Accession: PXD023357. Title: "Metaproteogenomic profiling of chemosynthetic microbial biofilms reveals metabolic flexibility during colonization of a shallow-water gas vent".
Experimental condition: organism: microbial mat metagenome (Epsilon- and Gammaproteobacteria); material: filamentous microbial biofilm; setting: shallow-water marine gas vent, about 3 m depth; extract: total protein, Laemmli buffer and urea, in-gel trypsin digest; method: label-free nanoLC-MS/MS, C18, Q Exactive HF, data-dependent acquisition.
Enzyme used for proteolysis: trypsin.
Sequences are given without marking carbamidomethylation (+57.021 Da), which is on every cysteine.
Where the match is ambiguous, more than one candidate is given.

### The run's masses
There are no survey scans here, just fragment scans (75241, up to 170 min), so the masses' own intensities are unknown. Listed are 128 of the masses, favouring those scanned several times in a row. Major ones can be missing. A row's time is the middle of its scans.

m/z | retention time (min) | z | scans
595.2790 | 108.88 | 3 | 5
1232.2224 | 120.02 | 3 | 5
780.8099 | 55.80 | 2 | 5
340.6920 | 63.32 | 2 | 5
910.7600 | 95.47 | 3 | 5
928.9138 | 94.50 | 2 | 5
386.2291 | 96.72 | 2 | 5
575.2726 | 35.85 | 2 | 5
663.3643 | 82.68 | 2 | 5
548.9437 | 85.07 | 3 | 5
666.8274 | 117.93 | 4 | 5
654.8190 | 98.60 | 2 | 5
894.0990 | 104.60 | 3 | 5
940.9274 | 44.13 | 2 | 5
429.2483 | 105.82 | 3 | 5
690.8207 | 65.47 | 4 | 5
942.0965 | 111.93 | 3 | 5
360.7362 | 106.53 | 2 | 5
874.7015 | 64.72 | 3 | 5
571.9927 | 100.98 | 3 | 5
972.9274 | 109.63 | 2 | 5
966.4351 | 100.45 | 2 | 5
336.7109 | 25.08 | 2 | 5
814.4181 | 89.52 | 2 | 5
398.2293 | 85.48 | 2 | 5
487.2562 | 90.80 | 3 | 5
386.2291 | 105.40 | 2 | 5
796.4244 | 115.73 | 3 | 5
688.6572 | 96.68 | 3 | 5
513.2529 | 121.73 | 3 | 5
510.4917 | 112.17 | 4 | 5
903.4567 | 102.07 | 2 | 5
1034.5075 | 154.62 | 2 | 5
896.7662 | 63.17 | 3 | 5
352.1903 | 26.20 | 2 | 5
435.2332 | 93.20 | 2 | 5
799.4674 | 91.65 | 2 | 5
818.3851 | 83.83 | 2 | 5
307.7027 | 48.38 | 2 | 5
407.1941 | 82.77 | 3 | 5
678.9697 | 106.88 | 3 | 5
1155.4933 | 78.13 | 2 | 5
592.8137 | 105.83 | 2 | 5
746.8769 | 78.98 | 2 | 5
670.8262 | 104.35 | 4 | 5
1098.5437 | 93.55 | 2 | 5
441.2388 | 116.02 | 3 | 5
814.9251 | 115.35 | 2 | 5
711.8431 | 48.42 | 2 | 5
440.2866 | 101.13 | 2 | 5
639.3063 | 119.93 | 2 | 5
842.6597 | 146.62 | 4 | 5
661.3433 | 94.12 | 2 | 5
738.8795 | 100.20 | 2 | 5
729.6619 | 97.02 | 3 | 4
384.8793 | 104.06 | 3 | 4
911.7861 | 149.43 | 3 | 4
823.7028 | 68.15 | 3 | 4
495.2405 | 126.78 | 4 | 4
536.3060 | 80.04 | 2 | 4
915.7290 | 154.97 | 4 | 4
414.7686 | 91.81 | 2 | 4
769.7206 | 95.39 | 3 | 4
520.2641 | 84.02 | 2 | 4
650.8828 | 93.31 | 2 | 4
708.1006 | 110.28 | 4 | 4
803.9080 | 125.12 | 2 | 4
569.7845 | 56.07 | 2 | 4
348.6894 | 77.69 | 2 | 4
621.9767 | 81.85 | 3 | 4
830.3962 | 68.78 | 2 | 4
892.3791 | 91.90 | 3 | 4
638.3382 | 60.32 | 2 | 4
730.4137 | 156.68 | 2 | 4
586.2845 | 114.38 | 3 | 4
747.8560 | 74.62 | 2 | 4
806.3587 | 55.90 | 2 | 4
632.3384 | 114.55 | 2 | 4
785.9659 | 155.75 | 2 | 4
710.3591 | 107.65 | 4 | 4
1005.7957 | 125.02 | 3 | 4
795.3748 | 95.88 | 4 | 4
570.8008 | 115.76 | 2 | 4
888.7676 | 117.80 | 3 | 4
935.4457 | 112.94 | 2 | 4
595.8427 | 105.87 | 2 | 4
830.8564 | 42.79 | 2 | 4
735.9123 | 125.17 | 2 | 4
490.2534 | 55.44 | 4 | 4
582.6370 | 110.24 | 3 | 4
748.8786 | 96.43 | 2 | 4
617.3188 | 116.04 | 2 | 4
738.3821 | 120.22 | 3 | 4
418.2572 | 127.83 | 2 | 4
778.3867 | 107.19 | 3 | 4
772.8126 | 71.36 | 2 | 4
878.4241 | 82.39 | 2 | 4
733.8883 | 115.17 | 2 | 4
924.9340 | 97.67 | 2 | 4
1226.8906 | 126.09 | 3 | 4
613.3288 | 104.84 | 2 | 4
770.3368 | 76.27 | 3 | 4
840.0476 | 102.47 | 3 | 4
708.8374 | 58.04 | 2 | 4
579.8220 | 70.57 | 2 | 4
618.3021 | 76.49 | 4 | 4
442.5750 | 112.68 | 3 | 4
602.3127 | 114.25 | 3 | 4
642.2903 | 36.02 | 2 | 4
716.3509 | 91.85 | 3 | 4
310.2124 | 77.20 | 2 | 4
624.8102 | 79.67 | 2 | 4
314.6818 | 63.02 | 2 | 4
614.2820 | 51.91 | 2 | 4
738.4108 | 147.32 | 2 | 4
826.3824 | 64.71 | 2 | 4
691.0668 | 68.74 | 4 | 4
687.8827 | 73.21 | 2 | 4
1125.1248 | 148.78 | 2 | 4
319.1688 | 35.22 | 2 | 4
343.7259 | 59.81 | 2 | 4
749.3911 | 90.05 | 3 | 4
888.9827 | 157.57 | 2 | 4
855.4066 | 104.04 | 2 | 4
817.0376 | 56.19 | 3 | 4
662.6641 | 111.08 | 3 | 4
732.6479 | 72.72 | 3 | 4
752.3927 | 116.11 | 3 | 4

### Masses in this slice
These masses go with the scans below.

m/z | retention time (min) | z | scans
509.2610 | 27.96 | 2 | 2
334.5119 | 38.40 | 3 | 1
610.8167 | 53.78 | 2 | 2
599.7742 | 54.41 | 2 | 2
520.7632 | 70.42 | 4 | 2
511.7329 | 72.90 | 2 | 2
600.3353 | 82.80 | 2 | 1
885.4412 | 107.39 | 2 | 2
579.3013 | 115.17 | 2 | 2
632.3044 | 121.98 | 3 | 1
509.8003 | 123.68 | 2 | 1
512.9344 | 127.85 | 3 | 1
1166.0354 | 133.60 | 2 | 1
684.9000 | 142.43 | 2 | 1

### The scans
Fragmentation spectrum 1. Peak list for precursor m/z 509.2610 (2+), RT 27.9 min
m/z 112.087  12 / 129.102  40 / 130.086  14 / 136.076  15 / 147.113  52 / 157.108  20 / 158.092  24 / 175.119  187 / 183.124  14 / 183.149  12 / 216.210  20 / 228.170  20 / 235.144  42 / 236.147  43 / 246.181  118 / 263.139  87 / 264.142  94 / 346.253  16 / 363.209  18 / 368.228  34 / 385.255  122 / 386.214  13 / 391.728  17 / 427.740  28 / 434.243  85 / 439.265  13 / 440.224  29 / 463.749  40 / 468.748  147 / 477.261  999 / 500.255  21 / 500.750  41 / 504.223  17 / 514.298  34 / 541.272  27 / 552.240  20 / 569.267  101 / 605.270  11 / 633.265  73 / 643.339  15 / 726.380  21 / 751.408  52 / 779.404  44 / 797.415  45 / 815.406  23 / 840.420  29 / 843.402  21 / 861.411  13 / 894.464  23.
What each peak is: 175.119 y1 +R, 385.255 y3 +PL, 514.298 y4 +E, 643.339 y5 +E, 861.411 y7 +AM(+15.99), 504.223 b4, 633.265 b5 +E, 843.402 b7 +PL, 157.108 y1-18, 158.092 y1-17, 368.228 y3-17, 726.380 y6-64, 797.415 y7-64, 440.224 b4-64, 569.267 b5-64, 779.404 b7-64, 605.270 a5, 815.406 a7, 477.261 prec-64^2+, 500.255 prec-18^2+, 500.750 prec-17^2+, 112.087 Imm-R-17
Possible sequences:
  RAM(+15.99)EEPLR [firm, 99%]

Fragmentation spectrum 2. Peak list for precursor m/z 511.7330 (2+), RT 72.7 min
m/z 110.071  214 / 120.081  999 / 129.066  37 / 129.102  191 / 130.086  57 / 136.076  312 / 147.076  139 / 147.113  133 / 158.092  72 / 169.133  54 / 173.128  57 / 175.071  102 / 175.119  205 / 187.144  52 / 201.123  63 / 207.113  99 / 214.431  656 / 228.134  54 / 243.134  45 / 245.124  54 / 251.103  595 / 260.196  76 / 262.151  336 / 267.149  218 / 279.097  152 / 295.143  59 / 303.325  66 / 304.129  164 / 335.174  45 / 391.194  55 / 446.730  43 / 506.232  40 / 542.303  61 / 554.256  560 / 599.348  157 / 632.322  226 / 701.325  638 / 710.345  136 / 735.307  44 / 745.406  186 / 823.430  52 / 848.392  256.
What each peak is: 175.119 y1 +R, 262.151 y2 +S, 391.194 y3 +E, 554.256 y4 +Y, 701.325 y5 +F, 848.392 y6 +F, 175.071 b2 +SS, 158.092 y1-17, 245.124 y2-17, 304.129 b3-18, 147.076 a2, 267.149 internal FF-28, 295.143 internal FF, 120.081 Imm-F, 136.076 Imm-Y
Possible sequences:
  SSFFYESR [firm, 99%]

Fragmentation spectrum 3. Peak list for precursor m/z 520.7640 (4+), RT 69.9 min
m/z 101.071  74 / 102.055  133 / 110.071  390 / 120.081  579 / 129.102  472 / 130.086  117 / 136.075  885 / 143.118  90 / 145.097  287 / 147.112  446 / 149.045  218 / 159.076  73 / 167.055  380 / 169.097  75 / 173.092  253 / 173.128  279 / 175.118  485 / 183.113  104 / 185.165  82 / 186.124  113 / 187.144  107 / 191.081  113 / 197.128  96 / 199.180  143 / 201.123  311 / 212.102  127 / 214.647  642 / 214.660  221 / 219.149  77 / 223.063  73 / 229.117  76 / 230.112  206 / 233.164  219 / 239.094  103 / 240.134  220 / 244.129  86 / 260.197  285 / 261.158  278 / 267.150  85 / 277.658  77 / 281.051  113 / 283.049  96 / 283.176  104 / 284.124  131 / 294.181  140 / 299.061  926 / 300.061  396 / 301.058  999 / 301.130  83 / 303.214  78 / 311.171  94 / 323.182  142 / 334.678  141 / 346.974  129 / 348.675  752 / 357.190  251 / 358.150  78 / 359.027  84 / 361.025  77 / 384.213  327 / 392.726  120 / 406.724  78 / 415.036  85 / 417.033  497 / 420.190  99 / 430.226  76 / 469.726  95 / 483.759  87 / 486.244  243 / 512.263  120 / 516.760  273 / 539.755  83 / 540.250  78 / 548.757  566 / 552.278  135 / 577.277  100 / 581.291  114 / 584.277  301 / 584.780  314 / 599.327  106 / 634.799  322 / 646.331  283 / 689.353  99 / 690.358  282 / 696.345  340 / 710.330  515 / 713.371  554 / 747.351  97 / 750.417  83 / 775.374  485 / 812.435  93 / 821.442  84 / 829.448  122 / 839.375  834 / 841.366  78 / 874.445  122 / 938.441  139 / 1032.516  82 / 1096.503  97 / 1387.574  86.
What each peak is: 175.118 y1 +R, 303.214 y2 +K, 581.291 y4 +MM(+15.99), 710.330 y5 +E, 839.375 y6 +E, 420.190 y6^2+, 938.441 y7 +V, 469.726 y7^2+, 1096.503 y9 +GT, 548.757 y9^2+, 584.277 y10^2+ +A, 634.799 y11^2+ +T, 186.124 b2 +KG, 323.182 b3 +H, 486.244 b4 +Y, 599.327 b5 +L, 713.371 b6 +N, 357.190 b6^2+, 812.435 b7 +V, 406.724 b7^2+, 646.331 y5-64, 775.374 y6-64, 874.445 y7-64, 1032.516 y9-64, 516.760 y9-64^2+, 539.755 y9-18^2+, 540.250 y9-17^2+, 552.278 y10-64^2+, 169.097 b2-17, 696.345 b6-17, 348.675 b6-17^2+, 483.759 b9-18^2+, 212.102 internal TAG-18, 230.112 internal TAG, 358.150 internal GHY, 102.055 Imm-E, 110.071 Imm-H, 136.075 Imm-Y, 584.780 y10^2+ M+1
Possible sequences:
  KGHYLNVTAGTVEEMM(+15.99)KR [tentative, 55%]
  KGHYLNVTAGTVEEM(+15.99)MKR [tentative, 45%]
The peaks do not settle the modification site.

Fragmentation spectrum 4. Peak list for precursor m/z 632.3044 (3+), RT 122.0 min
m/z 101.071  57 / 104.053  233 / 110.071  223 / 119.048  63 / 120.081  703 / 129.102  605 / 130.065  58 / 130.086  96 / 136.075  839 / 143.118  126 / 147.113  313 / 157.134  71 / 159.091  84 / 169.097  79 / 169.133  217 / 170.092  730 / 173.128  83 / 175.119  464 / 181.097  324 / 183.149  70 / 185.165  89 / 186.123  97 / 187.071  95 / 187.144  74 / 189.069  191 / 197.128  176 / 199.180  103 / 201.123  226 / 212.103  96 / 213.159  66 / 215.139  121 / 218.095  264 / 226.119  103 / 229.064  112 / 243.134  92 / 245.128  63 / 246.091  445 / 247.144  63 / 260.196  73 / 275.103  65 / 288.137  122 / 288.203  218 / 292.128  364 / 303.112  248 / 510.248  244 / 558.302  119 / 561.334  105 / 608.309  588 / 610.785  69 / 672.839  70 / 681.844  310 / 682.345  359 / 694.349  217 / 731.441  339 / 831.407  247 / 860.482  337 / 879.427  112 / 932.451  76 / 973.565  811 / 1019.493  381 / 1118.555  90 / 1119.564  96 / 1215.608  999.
What each peak is: 175.119 y1 +R, 288.203 y2 +L, 694.349 y5 +NYE, 831.407 y6 +H, 932.451 y7 +T, 1019.493 y8 +S, 510.248 y8^2+, 1118.555 y9 +V, 1215.608 y10 +P, 608.309 y10^2+, 681.844 y11^2+ +F, 246.091 b2 +NM, 303.112 b3 +G, 672.839 y11-18^2+, 229.064 b2-17, 218.095 a2, 169.133 internal PV-28, 189.069 internal MG, 197.128 internal PV, 215.139 internal EL-28, 243.134 internal EL, 245.128 internal FP, 247.144 internal VF, 288.137 internal GMV, 104.053 Imm-M, 110.071 Imm-H, 120.081 Imm-F, 136.075 Imm-Y, 682.345 y11^2+ M+1, 1119.564 y9 M+1
Possible sequences:
  NMGMVFPVSTHNYELR [firm, 99%]

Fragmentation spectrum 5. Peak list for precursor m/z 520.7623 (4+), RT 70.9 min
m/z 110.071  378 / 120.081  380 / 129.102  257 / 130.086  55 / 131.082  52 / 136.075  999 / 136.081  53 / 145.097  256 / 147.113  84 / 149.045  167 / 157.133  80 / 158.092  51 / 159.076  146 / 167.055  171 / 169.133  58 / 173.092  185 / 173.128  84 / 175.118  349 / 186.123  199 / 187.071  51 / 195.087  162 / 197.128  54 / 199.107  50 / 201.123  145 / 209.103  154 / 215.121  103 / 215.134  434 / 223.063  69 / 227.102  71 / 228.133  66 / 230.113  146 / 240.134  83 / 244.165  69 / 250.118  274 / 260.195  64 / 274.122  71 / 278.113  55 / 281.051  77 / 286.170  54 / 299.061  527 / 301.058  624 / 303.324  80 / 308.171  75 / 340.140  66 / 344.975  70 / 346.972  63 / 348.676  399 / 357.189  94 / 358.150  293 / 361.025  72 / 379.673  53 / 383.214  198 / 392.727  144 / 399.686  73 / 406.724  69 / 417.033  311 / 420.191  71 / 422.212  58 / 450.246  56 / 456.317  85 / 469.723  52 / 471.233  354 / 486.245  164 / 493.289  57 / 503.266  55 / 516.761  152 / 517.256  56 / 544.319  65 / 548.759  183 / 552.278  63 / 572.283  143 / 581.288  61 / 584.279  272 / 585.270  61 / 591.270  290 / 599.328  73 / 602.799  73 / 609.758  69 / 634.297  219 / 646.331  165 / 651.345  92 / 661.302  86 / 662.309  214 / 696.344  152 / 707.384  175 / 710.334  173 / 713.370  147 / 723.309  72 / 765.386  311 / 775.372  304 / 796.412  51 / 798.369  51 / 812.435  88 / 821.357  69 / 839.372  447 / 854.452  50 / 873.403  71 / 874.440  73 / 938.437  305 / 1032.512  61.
What each peak is: 175.118 y1 +R, 450.246 y3 +M(+15.99)K, 581.288 y4 +M, 710.334 y5 +E, 839.372 y6 +E, 420.191 y6^2+, 938.437 y7 +V, 469.723 y7^2+, 548.759 y9^2+ +GT, 584.279 y10^2+ +A, 186.123 b2 +KG, 486.245 b4 +HY, 599.328 b5 +L, 713.370 b6 +N, 357.189 b6^2+, 812.435 b7 +V, 406.724 b7^2+, 158.092 y1-17, 646.331 y5-64, 775.372 y6-64, 821.357 y6-18, 874.440 y7-64, 1032.512 y9-64, 516.761 y9-64^2+, 552.278 y10-64^2+, 696.344 b6-17, 348.676 b6-17^2+, 230.113 internal TAG, 358.150 internal GHY, 471.233 internal GHYL, 110.071 Imm-H, 136.075 Imm-Y
Possible sequences:
  KGHYLNVTAGTVEEMM(+15.99)KR [good, 85%]
  KGHYLNVTAGTVEEM(+15.99)MKR [speculative, 10%]
The peaks do not settle the modification site.

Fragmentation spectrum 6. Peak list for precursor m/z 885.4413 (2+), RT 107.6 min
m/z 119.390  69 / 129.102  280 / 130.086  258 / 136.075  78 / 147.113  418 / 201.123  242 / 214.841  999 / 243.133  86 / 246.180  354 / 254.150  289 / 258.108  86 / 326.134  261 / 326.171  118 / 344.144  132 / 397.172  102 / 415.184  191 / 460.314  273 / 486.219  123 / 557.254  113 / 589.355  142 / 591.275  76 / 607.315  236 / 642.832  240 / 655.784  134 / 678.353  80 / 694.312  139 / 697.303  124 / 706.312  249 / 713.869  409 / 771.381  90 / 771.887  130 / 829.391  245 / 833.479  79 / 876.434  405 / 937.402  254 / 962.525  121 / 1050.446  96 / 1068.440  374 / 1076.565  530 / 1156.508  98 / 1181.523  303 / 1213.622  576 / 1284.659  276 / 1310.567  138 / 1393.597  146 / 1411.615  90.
What each peak is: none made
Possible sequences: unidentified

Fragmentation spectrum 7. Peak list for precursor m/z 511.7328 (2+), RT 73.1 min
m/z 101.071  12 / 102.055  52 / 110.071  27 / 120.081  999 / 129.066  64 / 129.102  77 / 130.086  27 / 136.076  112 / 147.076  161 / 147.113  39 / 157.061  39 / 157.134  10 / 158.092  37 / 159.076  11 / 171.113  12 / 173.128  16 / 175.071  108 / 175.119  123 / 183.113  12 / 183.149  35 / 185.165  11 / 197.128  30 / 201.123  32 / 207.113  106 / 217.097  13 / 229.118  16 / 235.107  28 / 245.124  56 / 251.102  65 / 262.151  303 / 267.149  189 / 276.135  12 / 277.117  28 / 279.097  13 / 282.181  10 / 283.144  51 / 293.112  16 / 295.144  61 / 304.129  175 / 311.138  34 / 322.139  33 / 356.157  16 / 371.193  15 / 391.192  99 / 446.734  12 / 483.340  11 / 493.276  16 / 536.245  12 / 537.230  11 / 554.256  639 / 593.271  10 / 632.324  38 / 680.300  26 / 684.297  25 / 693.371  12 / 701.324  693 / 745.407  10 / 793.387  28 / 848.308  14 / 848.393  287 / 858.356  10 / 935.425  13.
The same precursor as scan 2 and at about the same time. The peaks in common include scan 2's b2, y1, y2, y3, y4, y5 and y6.
What each peak is: 175.119 y1 +R, 262.151 y2 +S, 391.192 y3 +E, 554.256 y4 +Y, 701.324 y5 +F, 848.393 y6 +F, 935.425 y7 +S, 175.071 b2 +SS, 322.139 b3 +F, 158.092 y1-17, 245.124 y2-17, 536.245 y4-18, 537.230 y4-17, 684.297 y5-17, 157.061 b2-18, 304.129 b3-18, 147.076 a2, 207.113 internal SF-28, 217.097 internal SF-18, 235.107 internal SF, 267.149 internal FF-28, 283.144 internal FY-28, 293.112 internal YE, 295.144 internal FF, 311.138 internal FY, 102.055 Imm-E, 120.081 Imm-F, 136.076 Imm-Y
Possible sequences:
  SSFFYESR [firm, 99%]

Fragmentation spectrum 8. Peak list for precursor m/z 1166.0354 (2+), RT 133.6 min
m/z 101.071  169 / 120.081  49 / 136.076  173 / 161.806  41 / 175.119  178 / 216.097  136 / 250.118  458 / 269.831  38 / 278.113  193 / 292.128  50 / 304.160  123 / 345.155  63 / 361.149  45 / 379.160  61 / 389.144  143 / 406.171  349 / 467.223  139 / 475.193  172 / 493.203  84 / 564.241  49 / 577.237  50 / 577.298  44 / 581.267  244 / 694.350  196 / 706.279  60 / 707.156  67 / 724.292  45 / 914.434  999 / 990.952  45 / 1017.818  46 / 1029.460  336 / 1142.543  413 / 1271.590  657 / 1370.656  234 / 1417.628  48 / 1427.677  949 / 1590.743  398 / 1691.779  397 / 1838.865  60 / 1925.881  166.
What each peak is: 175.119 y1 +R, 304.160 y2 +E, 467.223 y3 +Y, 581.267 y4 +N, 694.350 y5 +I, 914.434 y7 +GY, 1029.460 y8 +D, 1142.543 y9 +L, 1271.590 y10 +E, 1370.656 y11 +V, 1427.677 y12 +G, 1590.743 y13 +Y, 1691.779 y14 +T, 1838.865 y15 +F, 1925.881 y16 +S, 278.113 b2 +NY, 406.171 b3 +Q, 493.203 b4 +S, 1417.628 b12, 564.241 y4-17, 389.144 b3-17, 475.193 b4-18, 724.292 b6-17, 250.118 a2, 216.097 internal QS, 292.128 internal YQ, 361.149 internal YQS-18, 379.160 internal YQS, 101.071 Imm-Q, 120.081 Imm-F, 136.076 Imm-Y
Possible sequences:
  NYQSFTYGVELDGYINYER [firm, 99%]

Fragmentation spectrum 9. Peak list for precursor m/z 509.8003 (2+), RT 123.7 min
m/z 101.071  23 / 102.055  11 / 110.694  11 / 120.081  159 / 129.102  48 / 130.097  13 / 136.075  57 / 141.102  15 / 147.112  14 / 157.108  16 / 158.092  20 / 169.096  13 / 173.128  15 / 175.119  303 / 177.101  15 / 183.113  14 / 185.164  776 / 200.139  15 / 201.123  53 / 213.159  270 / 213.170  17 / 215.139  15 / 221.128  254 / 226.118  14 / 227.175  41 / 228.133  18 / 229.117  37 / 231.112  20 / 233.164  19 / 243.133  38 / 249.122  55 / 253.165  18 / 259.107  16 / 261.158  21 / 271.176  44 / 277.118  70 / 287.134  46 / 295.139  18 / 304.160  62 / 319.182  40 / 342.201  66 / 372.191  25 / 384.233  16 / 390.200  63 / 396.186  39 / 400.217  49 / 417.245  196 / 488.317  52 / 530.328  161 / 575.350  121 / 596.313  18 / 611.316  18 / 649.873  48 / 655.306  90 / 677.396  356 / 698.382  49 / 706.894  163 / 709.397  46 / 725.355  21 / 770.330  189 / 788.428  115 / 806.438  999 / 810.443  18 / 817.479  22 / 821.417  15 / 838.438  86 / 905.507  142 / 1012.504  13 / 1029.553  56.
What each peak is: 175.119 y1 +R, 304.160 y2 +E, 417.245 y3 +L, 530.328 y4 +I, 677.396 y5 +F, 806.438 y6 +E, 905.507 y7 +V, 213.159 b2 +LV, 342.201 b3 +E, 157.108 y1-18, 158.092 y1-17, 287.134 y2-17, 400.217 y3-17, 788.428 y6-18, 185.164 a2, 201.123 internal VE-28, 215.139 internal LE-28, 227.175 internal IL, 229.117 internal VE, 233.164 internal FI-28, 243.133 internal LE, 249.122 internal EF-28, 259.107 internal EF-18, 261.158 internal FI, 277.118 internal EF, 372.191 internal EFI-18, 390.200 internal EFI, 102.055 Imm-E, 120.081 Imm-F
Possible sequences:
  LVEFILER [firm, 99%]
Probable co-eluting peptide: INIRPDEISSIIR, charge 3, m/z 509.29; its peaks: 228.133 b2, 488.317 y4, 575.350 y5, 709.397 b6, 817.479 y7, 838.438 b7, 1029.553 y9

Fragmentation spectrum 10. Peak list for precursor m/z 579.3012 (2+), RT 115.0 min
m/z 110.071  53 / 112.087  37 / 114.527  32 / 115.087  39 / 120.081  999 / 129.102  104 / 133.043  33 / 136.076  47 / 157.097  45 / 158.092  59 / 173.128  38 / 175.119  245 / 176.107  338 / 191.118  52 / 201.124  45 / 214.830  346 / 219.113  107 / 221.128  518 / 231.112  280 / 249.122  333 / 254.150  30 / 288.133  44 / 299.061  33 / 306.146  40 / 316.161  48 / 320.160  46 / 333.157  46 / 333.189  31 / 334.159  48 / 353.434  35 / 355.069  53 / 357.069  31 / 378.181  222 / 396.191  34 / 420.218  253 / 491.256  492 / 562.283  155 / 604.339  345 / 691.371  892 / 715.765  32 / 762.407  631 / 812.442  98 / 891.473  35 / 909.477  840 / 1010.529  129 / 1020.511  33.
What each peak is: 175.119 y1 +R, 333.189 y3 +TG, 420.218 y4 +S, 491.256 y5 +A, 604.339 y6 +L, 691.371 y7 +S, 762.407 y8 +A, 909.477 y9 +F, 1010.529 y10 +T, 249.122 b2 +FT, 396.191 b3 +F, 158.092 y1-17, 316.161 y3-17, 891.473 y9-18, 231.112 b2-18, 378.181 b3-18, 221.128 a2, 173.128 internal SL-28, 191.118 internal FA-28, 201.124 internal SL, 219.113 internal FA, 288.133 internal FAS-18, 306.146 internal FAS, 320.160 internal TFA, 112.087 Imm-R-17, 120.081 Imm-F
Possible sequences:
  FTFASLASTGR [firm, 99%]

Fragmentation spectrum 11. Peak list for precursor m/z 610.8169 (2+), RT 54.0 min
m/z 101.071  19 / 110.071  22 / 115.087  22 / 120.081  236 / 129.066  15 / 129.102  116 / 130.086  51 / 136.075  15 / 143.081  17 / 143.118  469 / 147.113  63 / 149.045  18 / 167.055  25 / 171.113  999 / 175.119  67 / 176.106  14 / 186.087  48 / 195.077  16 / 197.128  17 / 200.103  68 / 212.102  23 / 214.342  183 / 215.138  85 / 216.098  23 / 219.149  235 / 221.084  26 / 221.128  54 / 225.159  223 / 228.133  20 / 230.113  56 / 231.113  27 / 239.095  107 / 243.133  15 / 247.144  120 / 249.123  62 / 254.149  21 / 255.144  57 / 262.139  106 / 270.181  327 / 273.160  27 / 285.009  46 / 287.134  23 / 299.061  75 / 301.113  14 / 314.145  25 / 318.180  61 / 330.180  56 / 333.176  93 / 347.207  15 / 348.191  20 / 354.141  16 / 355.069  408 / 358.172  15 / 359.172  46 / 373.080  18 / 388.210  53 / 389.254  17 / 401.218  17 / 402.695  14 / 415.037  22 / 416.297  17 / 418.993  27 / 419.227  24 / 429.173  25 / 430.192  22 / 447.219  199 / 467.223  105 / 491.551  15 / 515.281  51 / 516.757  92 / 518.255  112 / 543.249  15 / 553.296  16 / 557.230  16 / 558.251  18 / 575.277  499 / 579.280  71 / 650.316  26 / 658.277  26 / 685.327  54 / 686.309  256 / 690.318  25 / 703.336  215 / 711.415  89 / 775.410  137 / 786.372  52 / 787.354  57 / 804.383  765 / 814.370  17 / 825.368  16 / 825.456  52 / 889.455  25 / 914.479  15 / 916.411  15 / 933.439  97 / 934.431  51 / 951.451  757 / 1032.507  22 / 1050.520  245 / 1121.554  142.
What each peak is: 147.113 y1 +K, 262.139 y2 +D, 333.176 y3 +A, 447.219 y4 +N, 518.255 y5 +A, 575.277 y6 +G, 703.336 y7 +Q, 804.383 y8 +T, 402.695 y8^2+, 951.451 y9 +F, 1050.520 y10 +V, 1121.554 y11 +A, 171.113 b2 +VA, 270.181 b3 +V, 129.102 y1-18, 130.086 y1-17, 430.192 y4-17, 558.251 y6-17, 685.327 y7-18, 686.309 y7-17, 786.372 y8-18, 787.354 y8-17, 933.439 y9-18, 934.431 y9-17, 467.223 y9-18^2+, 1032.507 y10-18, 516.757 y10-18^2+, 143.118 a2, 129.066 internal GA, 186.087 internal QG, 212.102 internal TQ-18, 219.149 internal VF-28, 221.128 internal FT-28, 230.113 internal TQ, 231.113 internal FT-18, 247.144 internal VF, 249.123 internal FT, 287.134 internal TQG, 301.113 internal NAD, 314.145 internal GANA, 318.180 internal AVF, 330.180 internal VFT-18, 348.191 internal VFT, 358.172 internal TQGA, 419.227 internal AVFT, 101.071 Imm-Q, 120.081 Imm-F
Possible sequences:
  VAVFTQGANADK [firm, 99%]

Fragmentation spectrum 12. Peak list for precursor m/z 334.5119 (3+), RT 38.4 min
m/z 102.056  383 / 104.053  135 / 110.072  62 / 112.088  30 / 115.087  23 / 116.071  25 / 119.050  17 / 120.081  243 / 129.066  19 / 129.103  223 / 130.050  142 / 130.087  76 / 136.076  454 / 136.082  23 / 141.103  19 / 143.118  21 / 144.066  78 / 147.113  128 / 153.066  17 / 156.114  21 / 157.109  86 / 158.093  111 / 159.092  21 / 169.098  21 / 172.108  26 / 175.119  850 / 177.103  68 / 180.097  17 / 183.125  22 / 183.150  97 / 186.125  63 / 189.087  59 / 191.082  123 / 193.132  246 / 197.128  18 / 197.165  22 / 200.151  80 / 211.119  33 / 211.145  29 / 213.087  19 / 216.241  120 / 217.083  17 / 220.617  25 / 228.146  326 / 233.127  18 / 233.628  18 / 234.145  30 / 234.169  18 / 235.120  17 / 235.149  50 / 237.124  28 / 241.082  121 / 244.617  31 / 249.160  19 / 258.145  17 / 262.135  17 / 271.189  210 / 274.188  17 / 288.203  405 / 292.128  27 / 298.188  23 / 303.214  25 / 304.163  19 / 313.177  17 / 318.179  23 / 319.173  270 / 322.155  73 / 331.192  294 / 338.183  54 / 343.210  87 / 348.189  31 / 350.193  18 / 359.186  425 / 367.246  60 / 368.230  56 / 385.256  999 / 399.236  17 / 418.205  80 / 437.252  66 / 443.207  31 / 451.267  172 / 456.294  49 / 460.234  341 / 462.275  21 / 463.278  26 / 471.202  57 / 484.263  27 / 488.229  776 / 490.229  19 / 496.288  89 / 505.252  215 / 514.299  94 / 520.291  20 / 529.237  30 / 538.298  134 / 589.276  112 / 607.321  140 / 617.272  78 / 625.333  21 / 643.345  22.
Compared with scan 1, the neutral mass is about 15.99 Da lighter. The peaks in common include scan 1's y1, y3, y4 and y5. Shifted by that mass: that scan's b4 to 488.229, b5 to 617.272.
What each peak is: 175.119 y1 +R, 288.203 y2 +L, 385.256 y3 +P, 193.132 y3^2+, 514.299 y4 +E, 643.345 y5 +E, 228.146 b2 +RA, 359.186 b3 +M, 180.097 b3^2+, 488.229 b4 +E, 244.617 b4^2+, 617.272 b5 +E, 157.109 y1-18, 158.093 y1-17, 367.246 y3-18, 368.230 y3-17, 496.288 y4-18, 625.333 y5-18, 211.119 b2-17, 471.202 b4-17, 200.151 a2, 331.192 a3, 460.234 a4, 589.276 a5, 183.150 internal PL-28, 211.145 internal PL, 102.056 Imm-E, 104.053 Imm-M, 112.088 Imm-R-17
Possible sequences:
  RAMEEPLR [firm, 99%]

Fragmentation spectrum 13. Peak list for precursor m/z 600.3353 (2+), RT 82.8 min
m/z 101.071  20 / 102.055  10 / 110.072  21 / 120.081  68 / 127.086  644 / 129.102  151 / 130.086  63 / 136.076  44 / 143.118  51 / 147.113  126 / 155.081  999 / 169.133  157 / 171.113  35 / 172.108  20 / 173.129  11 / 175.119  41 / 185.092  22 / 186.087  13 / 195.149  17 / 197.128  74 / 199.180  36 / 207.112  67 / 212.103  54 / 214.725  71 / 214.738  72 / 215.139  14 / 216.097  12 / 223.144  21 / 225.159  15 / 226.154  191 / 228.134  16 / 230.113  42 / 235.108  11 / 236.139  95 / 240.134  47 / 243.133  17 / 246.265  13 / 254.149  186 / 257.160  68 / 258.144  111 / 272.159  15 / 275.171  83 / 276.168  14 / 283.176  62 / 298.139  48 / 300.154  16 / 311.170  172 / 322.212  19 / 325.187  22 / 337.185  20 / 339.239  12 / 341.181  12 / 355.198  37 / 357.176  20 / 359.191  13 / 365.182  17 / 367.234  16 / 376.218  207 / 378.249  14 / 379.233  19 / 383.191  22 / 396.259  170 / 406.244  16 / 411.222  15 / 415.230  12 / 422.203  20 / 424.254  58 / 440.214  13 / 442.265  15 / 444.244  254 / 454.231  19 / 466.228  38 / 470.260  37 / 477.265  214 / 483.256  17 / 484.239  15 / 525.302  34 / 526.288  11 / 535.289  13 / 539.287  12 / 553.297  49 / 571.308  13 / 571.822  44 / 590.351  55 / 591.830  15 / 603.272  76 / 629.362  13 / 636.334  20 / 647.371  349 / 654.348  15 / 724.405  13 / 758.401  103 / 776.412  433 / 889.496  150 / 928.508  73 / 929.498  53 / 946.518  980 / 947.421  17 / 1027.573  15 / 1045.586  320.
What each peak is: 147.113 y1 +K, 275.171 y2 +Q, 376.218 y3 +T, 477.265 y4 +T, 590.351 y5 +L, 647.371 y6 +G, 776.412 y7 +E, 889.496 y8 +L, 946.518 y9 +G, 1045.586 y10 +V, 571.822 y11^2+ +P, 155.081 b2 +GP, 254.149 b3 +V, 311.170 b4 +G, 424.254 b5 +L, 553.297 b6 +E, 129.102 y1-18, 130.086 y1-17, 257.160 y2-18, 258.144 y2-17, 359.191 y3-17, 629.362 y6-18, 758.401 y7-18, 928.508 y9-18, 929.498 y9-17, 1027.573 y10-18, 236.139 b3-18, 406.244 b5-18, 535.289 b6-18, 127.086 a2, 226.154 a3, 283.176 a4, 396.259 a5, 525.302 a6, 143.118 internal GL-28, 169.133 internal PV-28, 171.113 internal GL, 197.128 internal PV, 212.103 internal TQ-18, 215.139 internal LT, 230.113 internal TQ, 243.133 internal LE, 272.159 internal GLT, 300.154 internal GLE, 357.176 internal GLEG, 367.234 internal PVGL, 444.244 internal LTTQ, 101.071 Imm-Q, 102.055 Imm-E
Possible sequences:
  GPVGLEGLTTQK [firm, 99%]

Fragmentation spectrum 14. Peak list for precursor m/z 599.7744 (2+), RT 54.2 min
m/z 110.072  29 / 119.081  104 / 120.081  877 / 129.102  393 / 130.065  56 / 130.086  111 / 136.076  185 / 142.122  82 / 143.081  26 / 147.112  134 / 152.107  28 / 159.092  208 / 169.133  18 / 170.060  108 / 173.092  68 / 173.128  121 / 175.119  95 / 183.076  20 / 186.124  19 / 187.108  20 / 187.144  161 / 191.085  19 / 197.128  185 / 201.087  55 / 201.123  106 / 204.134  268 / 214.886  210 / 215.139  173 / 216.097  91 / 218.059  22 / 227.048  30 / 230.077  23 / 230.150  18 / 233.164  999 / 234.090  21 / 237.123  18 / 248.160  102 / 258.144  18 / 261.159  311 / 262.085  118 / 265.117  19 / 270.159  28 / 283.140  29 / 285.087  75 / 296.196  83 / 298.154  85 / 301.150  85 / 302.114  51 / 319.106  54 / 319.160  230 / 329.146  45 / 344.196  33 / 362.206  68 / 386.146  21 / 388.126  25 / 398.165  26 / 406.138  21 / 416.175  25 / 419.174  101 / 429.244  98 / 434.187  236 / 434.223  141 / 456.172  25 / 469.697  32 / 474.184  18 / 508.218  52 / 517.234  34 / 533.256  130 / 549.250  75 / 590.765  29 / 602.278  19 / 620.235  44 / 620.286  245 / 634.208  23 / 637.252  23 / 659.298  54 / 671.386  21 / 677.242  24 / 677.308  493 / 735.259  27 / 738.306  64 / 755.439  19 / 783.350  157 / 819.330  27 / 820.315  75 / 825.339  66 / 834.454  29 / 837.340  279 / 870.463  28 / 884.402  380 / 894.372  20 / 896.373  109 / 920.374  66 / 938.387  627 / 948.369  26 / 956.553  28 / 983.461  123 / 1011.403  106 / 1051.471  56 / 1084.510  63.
What each peak is: 147.112 y1 +K, 204.134 y2 +G, 319.160 y3 +D, 434.187 y4 +D, 533.256 y5 +V, 620.286 y6 +S, 677.308 y7 +G, 837.340 y8 +C, 419.174 y8^2+, 938.387 y9 +T, 469.697 y9^2+, 1051.471 y10 +L, 261.159 b2 +FL, 362.206 b3 +T, 129.102 y1-18, 130.086 y1-17, 186.124 y2-18, 187.108 y2-17, 301.150 y3-18, 416.175 y4-18, 602.278 y6-18, 659.298 y7-18, 819.330 y8-18, 820.315 y8-17, 920.374 y9-18, 517.234 y10-18^2+, 344.196 b3-18, 233.164 a2, 590.765 prec-18^2+, 187.144 internal LT-28, 197.128 internal LT-18, 215.139 internal LT, 218.059 internal CG, 234.090 internal TC-28, 262.085 internal TC, 319.106 internal TCG, 406.138 internal TCGS, 120.081 Imm-F
Possible sequences:
  FLTCGSVDDGK [tentative, 55%]
  FITCGSVDDGK [tentative, 45%]
Mass alone cannot separate the I and L versions.

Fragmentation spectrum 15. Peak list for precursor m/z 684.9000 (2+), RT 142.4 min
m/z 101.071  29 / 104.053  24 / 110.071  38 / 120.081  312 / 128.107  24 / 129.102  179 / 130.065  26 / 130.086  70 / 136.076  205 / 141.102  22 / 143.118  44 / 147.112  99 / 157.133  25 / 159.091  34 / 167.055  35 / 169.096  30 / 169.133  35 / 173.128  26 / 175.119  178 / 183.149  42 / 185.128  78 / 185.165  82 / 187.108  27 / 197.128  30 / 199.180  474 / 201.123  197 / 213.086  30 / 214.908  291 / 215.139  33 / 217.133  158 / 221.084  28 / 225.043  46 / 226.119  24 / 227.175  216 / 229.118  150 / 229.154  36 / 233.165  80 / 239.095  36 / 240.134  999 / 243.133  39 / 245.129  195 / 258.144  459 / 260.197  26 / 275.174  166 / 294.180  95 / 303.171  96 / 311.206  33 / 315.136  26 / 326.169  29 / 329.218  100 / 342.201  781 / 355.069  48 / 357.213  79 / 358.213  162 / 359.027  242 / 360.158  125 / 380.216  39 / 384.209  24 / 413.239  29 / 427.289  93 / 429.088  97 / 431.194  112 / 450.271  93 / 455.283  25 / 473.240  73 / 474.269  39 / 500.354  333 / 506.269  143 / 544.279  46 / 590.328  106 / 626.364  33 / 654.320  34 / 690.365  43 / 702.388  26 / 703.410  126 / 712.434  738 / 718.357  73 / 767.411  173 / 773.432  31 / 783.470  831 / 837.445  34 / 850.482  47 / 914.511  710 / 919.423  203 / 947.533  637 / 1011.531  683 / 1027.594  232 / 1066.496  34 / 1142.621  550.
What each peak is: 175.119 y1 +R, 500.354 y4 +IIV, 712.434 y6 +PD, 783.470 y7 +A, 914.511 y8 +M, 1027.594 y9 +L, 1142.621 y10 +D, 227.175 b2 +LL, 342.201 b3 +D, 455.283 b4 +L, 199.180 a2, 427.289 a4, 326.169 internal PDI, 360.158 internal DLM, 431.194 internal DLMA, 473.240 internal LDLM, 104.053 Imm-M
Possible sequences:
  LLDLMAPDIIVR [firm, 99%]

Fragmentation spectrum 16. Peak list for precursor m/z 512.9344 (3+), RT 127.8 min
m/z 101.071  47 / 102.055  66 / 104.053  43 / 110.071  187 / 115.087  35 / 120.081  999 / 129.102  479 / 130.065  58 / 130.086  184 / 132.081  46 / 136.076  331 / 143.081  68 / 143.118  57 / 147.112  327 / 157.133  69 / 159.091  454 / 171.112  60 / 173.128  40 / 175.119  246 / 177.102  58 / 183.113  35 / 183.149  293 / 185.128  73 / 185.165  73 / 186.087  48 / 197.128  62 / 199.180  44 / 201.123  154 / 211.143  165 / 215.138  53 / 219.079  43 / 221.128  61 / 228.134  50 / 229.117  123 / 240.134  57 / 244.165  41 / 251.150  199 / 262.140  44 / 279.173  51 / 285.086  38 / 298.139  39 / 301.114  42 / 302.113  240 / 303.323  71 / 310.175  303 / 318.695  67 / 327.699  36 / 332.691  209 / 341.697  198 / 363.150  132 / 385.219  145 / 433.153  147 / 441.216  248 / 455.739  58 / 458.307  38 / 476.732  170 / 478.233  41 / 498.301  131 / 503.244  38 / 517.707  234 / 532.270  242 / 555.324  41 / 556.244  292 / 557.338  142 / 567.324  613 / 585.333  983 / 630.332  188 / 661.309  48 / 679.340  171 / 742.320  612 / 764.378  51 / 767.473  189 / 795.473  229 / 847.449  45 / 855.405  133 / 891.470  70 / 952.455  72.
What each peak is: 147.112 y1 +K, 310.175 y2 +Y, 441.216 y3 +M, 556.244 y4 +D, 742.320 y5 +W, 855.405 y6 +L, 952.455 y7 +P, 476.732 y7^2+, 385.219 b3 +LRD, 498.301 b4 +L, 585.333 b5 +S, 341.697 b6^2+ +P, 795.473 b7 +L, 129.102 y1-18, 130.086 y1-17, 363.150 y5-17^2+, 567.324 b5-18, 332.691 b6-18^2+, 557.338 a5, 767.473 a7, 173.128 internal LS-28, 183.113 internal LS-18, 183.149 internal PL-28, 201.123 internal LS, 211.143 internal PL, 229.117 internal DL, 302.113 internal WD, 433.153 internal WDM, 104.053 Imm-M, 136.076 Imm-Y, 159.091 Imm-W
Possible sequences:
  LRDLSPLWDMYK [firm, 99%]

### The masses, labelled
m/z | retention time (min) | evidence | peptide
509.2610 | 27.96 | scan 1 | RAM(+15.99)EEPLR
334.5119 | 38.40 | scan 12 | RAMEEPLR
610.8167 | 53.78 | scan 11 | VAVFTQGANADK
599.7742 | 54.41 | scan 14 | FLTCGSVDDGK (I or L uncertain)
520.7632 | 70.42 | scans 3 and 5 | KGHYLNVTAGTVEEMM(+15.99)KR (site uncertain)
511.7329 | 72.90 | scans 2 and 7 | SSFFYESR
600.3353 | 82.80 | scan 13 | GPVGLEGLTTQK
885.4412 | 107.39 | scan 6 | no label
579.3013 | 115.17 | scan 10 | FTFASLASTGR
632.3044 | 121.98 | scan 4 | NMGMVFPVSTHNYELR
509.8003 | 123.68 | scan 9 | LVEFILER
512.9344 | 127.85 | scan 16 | LRDLSPLWDMYK
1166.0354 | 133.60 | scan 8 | NYQSFTYGVELDGYINYER
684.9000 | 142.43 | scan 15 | LLDLMAPDIIVR